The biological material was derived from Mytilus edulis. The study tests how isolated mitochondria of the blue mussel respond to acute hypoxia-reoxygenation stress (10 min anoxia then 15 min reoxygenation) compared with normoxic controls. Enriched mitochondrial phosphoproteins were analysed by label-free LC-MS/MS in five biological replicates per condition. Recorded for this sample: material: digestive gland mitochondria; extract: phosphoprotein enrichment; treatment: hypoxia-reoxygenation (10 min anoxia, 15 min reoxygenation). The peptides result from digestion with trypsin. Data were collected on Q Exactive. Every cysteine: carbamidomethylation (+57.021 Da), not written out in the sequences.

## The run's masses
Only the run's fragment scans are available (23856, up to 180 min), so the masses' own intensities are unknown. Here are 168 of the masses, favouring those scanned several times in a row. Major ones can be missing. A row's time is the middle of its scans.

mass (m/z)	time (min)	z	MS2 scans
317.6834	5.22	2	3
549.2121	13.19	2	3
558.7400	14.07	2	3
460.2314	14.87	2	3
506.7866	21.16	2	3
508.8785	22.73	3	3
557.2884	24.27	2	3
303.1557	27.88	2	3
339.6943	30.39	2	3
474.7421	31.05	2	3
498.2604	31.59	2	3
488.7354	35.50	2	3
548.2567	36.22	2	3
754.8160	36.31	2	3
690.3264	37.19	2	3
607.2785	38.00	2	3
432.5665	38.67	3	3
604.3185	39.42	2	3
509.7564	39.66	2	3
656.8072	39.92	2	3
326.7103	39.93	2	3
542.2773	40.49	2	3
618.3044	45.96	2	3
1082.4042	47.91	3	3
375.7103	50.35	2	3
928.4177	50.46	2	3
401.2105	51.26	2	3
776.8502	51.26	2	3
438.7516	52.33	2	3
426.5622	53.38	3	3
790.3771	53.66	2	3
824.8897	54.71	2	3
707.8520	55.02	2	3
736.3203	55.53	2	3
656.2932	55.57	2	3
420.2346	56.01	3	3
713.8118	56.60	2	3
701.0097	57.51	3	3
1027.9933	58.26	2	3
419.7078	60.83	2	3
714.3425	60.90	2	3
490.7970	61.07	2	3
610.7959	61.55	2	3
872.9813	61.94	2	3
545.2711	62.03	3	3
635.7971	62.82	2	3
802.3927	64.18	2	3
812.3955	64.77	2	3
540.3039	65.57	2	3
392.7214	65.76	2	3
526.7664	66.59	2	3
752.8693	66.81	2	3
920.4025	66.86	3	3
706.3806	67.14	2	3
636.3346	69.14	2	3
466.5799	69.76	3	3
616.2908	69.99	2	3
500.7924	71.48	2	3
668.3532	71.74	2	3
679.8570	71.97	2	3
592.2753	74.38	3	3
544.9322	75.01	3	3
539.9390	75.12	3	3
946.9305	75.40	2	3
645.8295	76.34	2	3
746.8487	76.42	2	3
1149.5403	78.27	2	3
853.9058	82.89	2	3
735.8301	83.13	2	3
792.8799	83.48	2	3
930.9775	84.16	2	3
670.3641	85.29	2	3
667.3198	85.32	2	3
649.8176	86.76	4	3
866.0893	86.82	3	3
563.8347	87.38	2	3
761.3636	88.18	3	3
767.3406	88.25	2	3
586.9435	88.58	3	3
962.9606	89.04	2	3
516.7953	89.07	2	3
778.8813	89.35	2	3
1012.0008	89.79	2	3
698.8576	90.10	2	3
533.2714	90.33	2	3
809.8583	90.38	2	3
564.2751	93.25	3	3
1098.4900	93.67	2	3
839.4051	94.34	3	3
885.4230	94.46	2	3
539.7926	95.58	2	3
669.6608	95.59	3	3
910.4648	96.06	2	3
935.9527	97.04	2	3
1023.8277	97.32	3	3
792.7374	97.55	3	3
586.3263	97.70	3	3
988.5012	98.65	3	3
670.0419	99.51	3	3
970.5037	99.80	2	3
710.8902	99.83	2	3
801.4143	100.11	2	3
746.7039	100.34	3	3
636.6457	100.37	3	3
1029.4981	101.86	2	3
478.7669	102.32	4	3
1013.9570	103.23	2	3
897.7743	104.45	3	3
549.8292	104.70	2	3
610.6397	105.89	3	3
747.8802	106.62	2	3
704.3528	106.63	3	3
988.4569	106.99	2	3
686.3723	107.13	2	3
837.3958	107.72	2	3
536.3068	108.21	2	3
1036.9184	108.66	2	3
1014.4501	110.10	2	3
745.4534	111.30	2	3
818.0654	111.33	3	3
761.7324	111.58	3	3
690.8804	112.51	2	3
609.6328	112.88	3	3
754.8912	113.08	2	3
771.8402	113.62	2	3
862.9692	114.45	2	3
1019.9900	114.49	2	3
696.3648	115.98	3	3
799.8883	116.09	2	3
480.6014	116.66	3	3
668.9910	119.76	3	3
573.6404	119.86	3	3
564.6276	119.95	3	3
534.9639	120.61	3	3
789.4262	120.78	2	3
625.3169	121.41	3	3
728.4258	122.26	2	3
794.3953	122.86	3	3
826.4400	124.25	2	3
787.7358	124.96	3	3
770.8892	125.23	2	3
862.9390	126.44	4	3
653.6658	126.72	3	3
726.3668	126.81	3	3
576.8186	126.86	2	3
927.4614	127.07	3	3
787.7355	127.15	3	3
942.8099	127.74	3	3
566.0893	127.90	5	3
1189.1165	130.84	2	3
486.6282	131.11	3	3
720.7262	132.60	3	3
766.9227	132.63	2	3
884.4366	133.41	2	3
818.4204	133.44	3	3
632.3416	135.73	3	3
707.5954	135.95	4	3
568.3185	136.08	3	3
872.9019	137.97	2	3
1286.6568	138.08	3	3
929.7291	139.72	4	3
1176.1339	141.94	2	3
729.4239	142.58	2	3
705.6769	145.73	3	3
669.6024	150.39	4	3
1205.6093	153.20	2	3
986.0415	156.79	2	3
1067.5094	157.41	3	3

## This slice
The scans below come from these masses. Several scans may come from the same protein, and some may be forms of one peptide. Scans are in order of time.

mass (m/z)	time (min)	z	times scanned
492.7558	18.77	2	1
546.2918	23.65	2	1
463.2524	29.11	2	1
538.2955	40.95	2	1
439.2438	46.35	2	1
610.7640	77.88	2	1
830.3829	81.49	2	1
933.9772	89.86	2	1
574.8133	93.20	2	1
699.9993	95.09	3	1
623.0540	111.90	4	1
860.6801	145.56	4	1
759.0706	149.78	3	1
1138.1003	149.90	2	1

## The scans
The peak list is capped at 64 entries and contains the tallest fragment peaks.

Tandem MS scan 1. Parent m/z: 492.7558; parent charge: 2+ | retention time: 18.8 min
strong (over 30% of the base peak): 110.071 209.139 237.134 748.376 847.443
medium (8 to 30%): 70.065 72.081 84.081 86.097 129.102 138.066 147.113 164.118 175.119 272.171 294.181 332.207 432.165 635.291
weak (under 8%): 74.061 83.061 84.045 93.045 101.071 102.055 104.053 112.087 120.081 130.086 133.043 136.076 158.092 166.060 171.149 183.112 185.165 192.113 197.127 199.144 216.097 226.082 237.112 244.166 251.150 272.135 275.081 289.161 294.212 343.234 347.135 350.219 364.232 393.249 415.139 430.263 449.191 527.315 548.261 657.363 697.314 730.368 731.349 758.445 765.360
Assignment: HVISVCNR
Assignment confidence: very strong
Peaks accounted for: imm(V) (72.081), imm(L/I) (86.097), imm(H) (110.071), imm(R-NH3) (112.087), imm(C(cam)) (133.043), y1-NH3 (158.092), y1 (175.119), a2 (209.139), b2 (237.134), y2-NH3 (272.135), internal CN (275.081), y2 (289.161), b3-H2O (332.207), internal SVC (347.135), b3 (350.219), y3-NH3 (432.165), y3 (449.191), y4 (548.261), y5 (635.291), y6-H2O (730.368), y6-NH3 (731.349), y6 (748.376), y7 (847.443)

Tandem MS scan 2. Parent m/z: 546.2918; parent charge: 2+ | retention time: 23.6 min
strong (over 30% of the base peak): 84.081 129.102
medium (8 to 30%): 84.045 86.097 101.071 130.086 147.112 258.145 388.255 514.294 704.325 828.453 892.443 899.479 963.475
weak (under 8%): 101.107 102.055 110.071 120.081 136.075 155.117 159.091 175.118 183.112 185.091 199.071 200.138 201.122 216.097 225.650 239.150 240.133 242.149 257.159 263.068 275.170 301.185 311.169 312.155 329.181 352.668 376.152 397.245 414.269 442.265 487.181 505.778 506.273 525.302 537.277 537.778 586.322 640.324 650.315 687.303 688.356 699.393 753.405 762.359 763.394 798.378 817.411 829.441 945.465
Assignment: KAEIM[Oxidation]DLQK
Assignment confidence: very strong
Peaks accounted for: imm(E-H2O) (84.045), imm(K-NH3) (84.081), imm(L/I) (86.097), imm(Q) (101.071), a1 (101.107), imm(E) (102.055), y1-H2O (129.102), y1-NH3 (130.086), y1 (147.112), b2-NH3 (183.112), b2 (200.138), y2-H2O (257.159), y2-NH3 (258.145), y2 (275.170), a3 (301.185), b3-H2O (311.169), b3-NH3 (312.155), b3 (329.181), b6^2+ (352.668), internal IM[Oxidation]D (376.152), y3 (388.255), a4 (414.269), b4 (442.265), precursor-CH4SO^2+ (514.294), b5-CH4SO (525.302), precursor-H2O^2+ (537.277), precursor-NH3^2+ (537.778), b6-CH4SO (640.324), y5 (650.315), b6-NH3 (687.303), b6 (704.325), y6 (763.394), b7 (817.411), y7 (892.443), y8-CH4SO (899.479), b8 (945.465), y8 (963.475)

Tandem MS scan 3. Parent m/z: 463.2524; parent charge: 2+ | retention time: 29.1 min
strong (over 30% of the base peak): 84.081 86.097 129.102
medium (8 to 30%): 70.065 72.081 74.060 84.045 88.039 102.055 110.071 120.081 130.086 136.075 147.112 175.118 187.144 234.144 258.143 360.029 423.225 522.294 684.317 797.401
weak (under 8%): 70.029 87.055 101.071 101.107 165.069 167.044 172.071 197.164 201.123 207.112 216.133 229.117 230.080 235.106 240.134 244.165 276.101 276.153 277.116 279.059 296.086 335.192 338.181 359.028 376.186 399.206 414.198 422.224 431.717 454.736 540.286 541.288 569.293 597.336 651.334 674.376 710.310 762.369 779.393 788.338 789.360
Assignment: KLDFSTSK
Assignment confidence: very strong
Peaks accounted for: imm(T) (74.060), imm(K-NH3) (84.081), imm(L/I) (86.097), imm(D) (88.039), a1 (101.107), imm(F) (120.081), y1-H2O (129.102), y1-NH3 (130.086), y1 (147.112), y2-H2O (216.133), y2 (234.144), y3 (335.192), internal LDF (376.186), y7^2+ (399.206), y4 (422.224), precursor-NH3^2+ (454.736), y5 (569.293), y6 (684.317), b7-NH3 (762.369), b7 (779.393), y7 (797.401)

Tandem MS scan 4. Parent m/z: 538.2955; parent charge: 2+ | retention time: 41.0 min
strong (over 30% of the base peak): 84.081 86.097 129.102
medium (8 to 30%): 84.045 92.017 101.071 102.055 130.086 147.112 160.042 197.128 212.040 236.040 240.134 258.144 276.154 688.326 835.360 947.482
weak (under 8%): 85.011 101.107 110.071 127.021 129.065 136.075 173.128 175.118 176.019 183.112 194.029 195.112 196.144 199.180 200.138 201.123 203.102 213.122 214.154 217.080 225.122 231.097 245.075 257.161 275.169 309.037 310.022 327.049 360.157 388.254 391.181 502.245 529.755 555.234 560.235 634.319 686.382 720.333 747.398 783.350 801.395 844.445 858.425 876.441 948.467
Relative to scan 2, this peptide measures about 15.99 Da lighter. The peaks in common include scan 2's b2, y1, y2 and y3. Moved by the same mass: that scan's b6 to 688.326, y5 to 634.319, y6 to 747.398, y7 to 876.441, y8 to 947.482.
Assignment: KAEIMDLQK
Assignment confidence: very strong
Peaks accounted for: imm(E-H2O) (84.045), imm(K-NH3) (84.081), imm(L/I) (86.097), imm(Q) (101.071), a1 (101.107), imm(E) (102.055), y1-H2O (129.102), y1-NH3 (130.086), y1 (147.112), b2-NH3 (183.112), b2 (200.138), b4-NH3^2+ (213.122), y2-H2O (257.161), y2-NH3 (258.144), y2 (275.169), internal IMD (360.157), y3 (388.254), y5 (634.319), b6 (688.326), y6 (747.398), y7-H2O (858.425), y7 (876.441), y8 (947.482)

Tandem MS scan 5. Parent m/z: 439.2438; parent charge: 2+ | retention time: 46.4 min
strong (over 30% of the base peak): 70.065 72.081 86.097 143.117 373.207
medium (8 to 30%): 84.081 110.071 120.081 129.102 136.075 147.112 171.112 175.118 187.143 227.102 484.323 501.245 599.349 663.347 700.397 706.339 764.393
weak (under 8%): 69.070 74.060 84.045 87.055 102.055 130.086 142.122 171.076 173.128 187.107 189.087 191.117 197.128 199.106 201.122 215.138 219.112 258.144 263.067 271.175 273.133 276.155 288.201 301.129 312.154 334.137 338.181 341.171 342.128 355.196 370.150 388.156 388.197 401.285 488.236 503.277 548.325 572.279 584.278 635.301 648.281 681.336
Assignment: ITDM[Oxidation]IIR
Assignment confidence: very strong
Peaks accounted for: imm(T) (74.060), imm(L/I) (86.097), y1 (175.118), a2 (187.143), b2-H2O (197.128), b2 (215.138), y2-NH3 (271.175), y2 (288.201), b3-H2O (312.154), y3 (401.285), y4-CH4SO (484.323), y4 (548.325), b5-H2O (572.279), y5-CH4SO (599.349), y5 (663.347), y6-CH4SO (700.397), y6 (764.393)

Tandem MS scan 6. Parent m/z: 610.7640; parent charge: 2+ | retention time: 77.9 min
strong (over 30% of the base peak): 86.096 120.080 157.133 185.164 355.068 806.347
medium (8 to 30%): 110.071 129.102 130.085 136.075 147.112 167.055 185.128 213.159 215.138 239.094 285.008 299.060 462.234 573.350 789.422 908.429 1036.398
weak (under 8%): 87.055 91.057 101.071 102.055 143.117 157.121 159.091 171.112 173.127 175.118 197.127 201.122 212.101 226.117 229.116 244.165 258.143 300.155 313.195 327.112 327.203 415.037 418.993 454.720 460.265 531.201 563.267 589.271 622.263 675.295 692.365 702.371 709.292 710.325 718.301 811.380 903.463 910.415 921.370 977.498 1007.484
Assignment: ALDDPSCWEK
Assignment confidence: very strong
Peaks accounted for: imm(L/I) (86.096), imm(E) (102.055), y1-H2O (129.102), y1-NH3 (130.085), y1 (147.112), a2 (157.133), imm(W) (159.091), b2 (185.128), y2-H2O (258.143), b3 (300.155), y3 (462.234), internal PSCW (531.201), y4 (622.263), y5 (709.292), y6 (806.347), y7 (921.370), y8 (1036.398)

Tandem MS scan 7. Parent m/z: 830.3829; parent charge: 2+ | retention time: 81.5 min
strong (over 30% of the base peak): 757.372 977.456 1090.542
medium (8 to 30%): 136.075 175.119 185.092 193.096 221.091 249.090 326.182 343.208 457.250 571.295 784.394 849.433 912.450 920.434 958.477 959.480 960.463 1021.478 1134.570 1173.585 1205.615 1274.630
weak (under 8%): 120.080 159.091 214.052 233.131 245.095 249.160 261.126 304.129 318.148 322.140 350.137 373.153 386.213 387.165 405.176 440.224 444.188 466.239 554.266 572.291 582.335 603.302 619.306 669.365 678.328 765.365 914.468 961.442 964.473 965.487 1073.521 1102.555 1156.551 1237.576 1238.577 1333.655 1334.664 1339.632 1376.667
Assignment: GYTTM[Oxidation]LGYWNNPAR
Assignment confidence: very strong
Peaks accounted for: imm(Y) (136.075), imm(W) (159.091), y1 (175.119), a2 (193.096), b2 (221.091), internal M[Oxidation]L-CO (233.131), internal TM[Oxidation] (249.090), internal M[Oxidation]L (261.126), b3-H2O (304.129), internal M[Oxidation]LG (318.148), b3 (322.140), y3-NH3 (326.182), y3 (343.208), internal TTM[Oxidation] (350.137), b4-H2O (405.176), y4-NH3 (440.224), y4 (457.250), y5-NH3 (554.266), y5 (571.295), b6-CH4SO (619.306), y6 (757.372), y7 (920.434), y8 (977.456), y9-NH3 (1073.521), y9 (1090.542), y10 (1237.576), y10 isotope (1238.577), y11-CH4SO (1274.630)

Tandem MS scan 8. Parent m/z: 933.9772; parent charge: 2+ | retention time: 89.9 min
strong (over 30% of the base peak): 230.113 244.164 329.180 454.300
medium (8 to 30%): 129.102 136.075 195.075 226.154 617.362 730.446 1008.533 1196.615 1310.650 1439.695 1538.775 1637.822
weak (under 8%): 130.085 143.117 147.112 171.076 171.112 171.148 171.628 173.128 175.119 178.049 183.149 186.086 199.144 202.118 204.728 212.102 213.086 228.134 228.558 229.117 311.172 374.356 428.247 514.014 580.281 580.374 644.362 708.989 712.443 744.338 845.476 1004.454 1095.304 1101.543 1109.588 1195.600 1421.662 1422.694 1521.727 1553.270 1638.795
Assignment: TQVVENSTYDLYPIPK
Assignment confidence: very strong
Peaks accounted for: y1-H2O (129.102), y1-NH3 (130.085), imm(Y) (136.075), y1 (147.112), internal VV-CO (171.148), internal VV (199.144), a2 (202.118), b2-H2O (212.102), b2-NH3 (213.086), y2-H2O (226.154), internal QV (228.134), internal VE (229.117), b2 (230.113), y2 (244.164), b3-H2O (311.172), b3 (329.180), b4 (428.247), y4 (454.300), y5 (617.362), y6 (730.446), y7 (845.476), b9-H2O (1004.454), y8 (1008.533), y9 (1109.588), y10 (1196.615), y11 (1310.650), y12 (1439.695), y13-NH3 (1521.727), y13 (1538.775), y14 (1637.822)

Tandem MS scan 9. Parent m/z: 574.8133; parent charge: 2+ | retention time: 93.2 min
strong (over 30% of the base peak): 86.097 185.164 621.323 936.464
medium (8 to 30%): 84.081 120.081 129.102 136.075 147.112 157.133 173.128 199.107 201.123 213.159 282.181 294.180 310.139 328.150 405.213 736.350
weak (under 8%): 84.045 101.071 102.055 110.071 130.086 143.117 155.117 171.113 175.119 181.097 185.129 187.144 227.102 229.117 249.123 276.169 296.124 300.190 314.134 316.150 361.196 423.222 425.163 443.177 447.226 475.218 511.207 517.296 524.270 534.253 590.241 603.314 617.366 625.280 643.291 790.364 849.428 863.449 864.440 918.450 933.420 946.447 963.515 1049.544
Assignment: VLSIDPTEFK
Assignment confidence: very strong
Peaks accounted for: imm(E-H2O) (84.045), imm(K-NH3) (84.081), imm(L/I) (86.097), imm(E) (102.055), imm(F) (120.081), y1-H2O (129.102), y1-NH3 (130.086), y1 (147.112), internal PT-CO (171.113), internal LS-CO (173.128), internal PT-H2O (181.097), a2 (185.164), internal PT (199.107), internal LS (201.123), b2 (213.159), internal ID (229.117), y2-H2O (276.169), b3-H2O (282.181), y2 (294.180), internal DPT-H2O (296.124), b3 (300.190), internal PTE-H2O (310.139), internal DPT (314.134), internal SID (316.150), internal PTE (328.150), y3-H2O (405.213), y3 (423.222), internal DPTE (443.177), internal PTEF (475.218), y4 (524.270), y5-H2O (603.314), y5 (621.323), y6 (736.350), y7 (849.428), y8-H2O (918.450), y8 (936.464), y9 (1049.544)

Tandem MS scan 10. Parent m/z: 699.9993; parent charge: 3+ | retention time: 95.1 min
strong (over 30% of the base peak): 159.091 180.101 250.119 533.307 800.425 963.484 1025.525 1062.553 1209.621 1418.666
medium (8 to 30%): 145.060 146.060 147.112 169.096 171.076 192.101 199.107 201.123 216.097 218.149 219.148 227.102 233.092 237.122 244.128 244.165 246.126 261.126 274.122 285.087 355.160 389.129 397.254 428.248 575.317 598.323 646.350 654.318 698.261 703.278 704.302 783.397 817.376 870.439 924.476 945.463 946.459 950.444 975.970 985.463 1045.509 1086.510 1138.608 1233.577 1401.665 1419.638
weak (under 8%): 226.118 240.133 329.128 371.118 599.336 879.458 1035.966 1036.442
Assignment: SGAWDESGVFVYTTSNHIK
Assignment confidence: very strong
Peaks accounted for: b2 (145.060), y1 (147.112), imm(W) (159.091), b3 (216.097), internal SGV-H2O (226.118), internal SGV (244.128), internal DESG (389.129), y3 (397.254), y5 (598.323), y7-NH3 (783.397), y7 (800.425), y8-NH3 (946.459), y8 (963.484), b10 (1036.442), y9 (1062.553), y10 (1209.621)

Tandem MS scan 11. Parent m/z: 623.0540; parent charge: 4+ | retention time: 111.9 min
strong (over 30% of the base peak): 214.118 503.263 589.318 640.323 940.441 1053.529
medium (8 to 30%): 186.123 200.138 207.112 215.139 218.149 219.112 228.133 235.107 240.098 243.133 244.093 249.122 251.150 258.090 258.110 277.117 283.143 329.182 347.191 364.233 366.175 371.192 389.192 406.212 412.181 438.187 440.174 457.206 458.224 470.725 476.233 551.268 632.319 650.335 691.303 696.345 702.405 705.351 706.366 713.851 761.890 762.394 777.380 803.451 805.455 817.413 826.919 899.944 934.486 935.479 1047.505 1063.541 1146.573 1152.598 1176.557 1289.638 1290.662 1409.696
Assignment: GGENVYAFEIEQVIYHHPCVK
Assignment confidence: very strong
Peaks accounted for: b3 (244.093), internal IEQ (371.192), y6^2+ (389.192), y3 (406.212), internal YHH (438.187), b5-NH3 (440.174), b5 (457.206), y7^2+ (470.725), y4 (503.263), internal IYHH (551.268), y10-NH3^2+ (632.319), y5 (640.323), b7 (691.303), y11-H2O^2+ (696.345), y11^2+ (705.351), y12^2+ (761.890), y12^2+ isotope (762.394), y6 (777.380), y13-H2O^2+ (817.413), y14^2+ (899.944), y15^2+ (935.479), y7 (940.441), y8 (1053.529), y9 (1152.598), y11 (1409.696)
Further peaks fit a co-eluting peptide: VNILHLDEETLLEEAK [z=3] - b2 (214.118), y2 (218.149), y3 (347.191), y4 (476.233), y5 (589.318), y6 (702.405), y7 (803.451), b7 (805.455), b9 (1063.541), y10 (1176.557), y11 (1289.638)

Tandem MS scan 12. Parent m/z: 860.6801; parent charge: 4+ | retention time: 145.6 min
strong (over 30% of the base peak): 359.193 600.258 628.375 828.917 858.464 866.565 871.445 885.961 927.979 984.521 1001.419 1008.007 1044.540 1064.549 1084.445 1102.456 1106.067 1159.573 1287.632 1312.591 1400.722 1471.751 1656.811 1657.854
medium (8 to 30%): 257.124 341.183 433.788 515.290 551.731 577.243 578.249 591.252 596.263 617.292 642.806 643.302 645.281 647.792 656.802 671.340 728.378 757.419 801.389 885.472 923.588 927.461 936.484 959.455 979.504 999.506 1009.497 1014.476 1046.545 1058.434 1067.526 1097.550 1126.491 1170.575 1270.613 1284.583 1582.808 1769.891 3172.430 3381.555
Assignment: WSYAHGPSDTPLLGSTIGQALQDWTELRPDK
Assignment confidence: very strong
Peaks accounted for: internal GQA (257.124), y3-H2O (341.183), y3 (359.193), y4 (515.290), b10^2+ (551.731), b11-H2O^2+ (591.252), b11^2+ (600.258), y5 (628.375), b5 (645.281), b12-H2O^2+ (647.792), b12^2+ (656.802), y6 (757.419), y14^2+ (828.917), y7 (858.464), y15^2+ (885.472), y16-NH3^2+ (927.461), y17^2+ (979.504), y18-NH3^2+ (999.506), b9 (1001.419), y18^2+ (1008.007), y8 (1044.540), y19^2+ (1064.549), b10-H2O (1084.445), b10 (1102.456), y9 (1159.573), y10-NH3 (1270.613), y10 (1287.632), b12 (1312.591), y11 (1400.722), y12 (1471.751), y13-NH3 (1582.808), y14 (1656.811), y15 (1769.891)

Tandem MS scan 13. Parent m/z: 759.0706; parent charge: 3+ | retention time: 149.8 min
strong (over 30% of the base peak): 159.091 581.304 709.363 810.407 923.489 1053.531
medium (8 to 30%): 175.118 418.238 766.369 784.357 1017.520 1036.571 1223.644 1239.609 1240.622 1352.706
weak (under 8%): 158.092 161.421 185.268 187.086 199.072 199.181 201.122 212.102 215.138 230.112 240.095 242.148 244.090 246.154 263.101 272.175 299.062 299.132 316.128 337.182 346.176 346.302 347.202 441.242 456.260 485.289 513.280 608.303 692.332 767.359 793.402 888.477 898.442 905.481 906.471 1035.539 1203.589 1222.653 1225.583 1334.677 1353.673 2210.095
Assignment: VGIWGPNSIEWILTQYATAR
Assignment confidence: very strong
Peaks accounted for: y1-NH3 (158.092), imm(W) (159.091), y1 (175.118), internal SI (201.122), internal PN (212.102), internal LT (215.138), internal TQ (230.112), y2 (246.154), internal PNS (299.132), internal EW (316.128), y6-H2O^2+ (346.176), y3 (347.202), y4 (418.238), b4 (456.260), b5 (513.280), y5 (581.304), y6-NH3 (692.332), y6 (709.363), b8-H2O (793.402), y7 (810.407), y8-H2O (905.481), b9-H2O (906.471), y8 (923.489), y9 (1036.571), b10 (1053.531), y10 (1222.653), b11 (1239.609), b11 isotope (1240.622), b12-H2O (1334.677), b12 (1352.706)

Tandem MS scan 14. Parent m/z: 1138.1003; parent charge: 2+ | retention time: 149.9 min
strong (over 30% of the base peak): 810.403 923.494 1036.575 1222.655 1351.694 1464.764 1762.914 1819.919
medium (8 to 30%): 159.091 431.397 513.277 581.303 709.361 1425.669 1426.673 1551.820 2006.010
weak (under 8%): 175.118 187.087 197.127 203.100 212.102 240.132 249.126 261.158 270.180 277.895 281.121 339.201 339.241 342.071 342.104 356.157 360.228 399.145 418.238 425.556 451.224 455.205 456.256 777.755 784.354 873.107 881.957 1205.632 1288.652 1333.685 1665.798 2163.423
Same neutral mass as scan 13, at another charge and at about the same time. Recurring here: that scan's y1, y4, y5, y6, y7, y8, y9 and y10.
Assignment: VGIWGPNSIEWILTQYATAR
Assignment confidence: very strong
Peaks accounted for: imm(W) (159.091), y1 (175.118), internal PN (212.102), b3 (270.180), internal GPNS (356.157), y4 (418.238), internal WGPN (455.205), b4 (456.256), b5 (513.277), y5 (581.303), y6 (709.361), y7 (810.403), y15^2+ (881.957), y8 (923.494), y9 (1036.575), y10-NH3 (1205.632), y10 (1222.655), y11-H2O (1333.685), y11 (1351.694), y12 (1464.764), y13 (1551.820), y15 (1762.914), y16 (1819.919), y17 (2006.010)

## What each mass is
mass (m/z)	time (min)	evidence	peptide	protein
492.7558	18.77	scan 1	HVISVCNR	Coatomer subunit alpha (A0A8S3T263)
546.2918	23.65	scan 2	KAEIM[Oxidation]DLQK	Medium-chain acyl-CoA ligase ACSF2, mitochondrial (A0A8S3R3R6)
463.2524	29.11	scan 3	KLDFSTSK	Coatomer subunit alpha (A0A8S3T263)
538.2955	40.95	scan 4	KAEIMDLQK	Medium-chain acyl-CoA ligase ACSF2, mitochondrial (A0A8S3R3R6)
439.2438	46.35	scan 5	ITDM[Oxidation]IIR	Medium-chain acyl-CoA ligase ACSF2, mitochondrial (A0A8S3R3R6)
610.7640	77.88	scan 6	ALDDPSCWEK	Coatomer subunit alpha (A0A8S3T263)
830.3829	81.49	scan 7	GYTTM[Oxidation]LGYWNNPAR	Medium-chain acyl-CoA ligase ACSF2, mitochondrial (A0A8S3R3R6)
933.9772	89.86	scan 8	TQVVENSTYDLYPIPK	Coatomer subunit alpha (A0A8S3T263)
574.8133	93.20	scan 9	VLSIDPTEFK	Coatomer subunit alpha (A0A8S3T263)
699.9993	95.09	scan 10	SGAWDESGVFVYTTSNHIK	Coatomer subunit alpha (A0A8S3T263)
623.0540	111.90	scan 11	GGENVYAFEIEQVIYHHPCVK	Medium-chain acyl-CoA ligase ACSF2, mitochondrial (A0A8S3R3R6)
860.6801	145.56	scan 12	WSYAHGPSDTPLLGSTIGQALQDWTELRPDK	Medium-chain acyl-CoA ligase ACSF2, mitochondrial (A0A8S3R3R6)
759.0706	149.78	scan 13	VGIWGPNSIEWILTQYATAR	Medium-chain acyl-CoA ligase ACSF2, mitochondrial (A0A8S3R3R6)
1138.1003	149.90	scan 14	VGIWGPNSIEWILTQYATAR	Medium-chain acyl-CoA ligase ACSF2, mitochondrial (A0A8S3R3R6)

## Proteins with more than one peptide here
- Scans 1, 3, 6, 8, 9 and 10: 6 peptides of Coatomer subunit alpha (MEDL_38556, A0A8S3T263). These scans cover residues 345-352, 385-400, 511-518, 534-552, 591-600 and 669-678 of its 1225 residues.
- Scans 2, 4, 5, 7, 11, 12, 13 and 14: 6 peptides of Medium-chain acyl-CoA ligase ACSF2, mitochondrial (MEDL_16277, A0A8S3R3R6). These scans cover residues 708-738, 777-796, 892-900, 1111-1124 and 1155-1182 of its 1263 residues.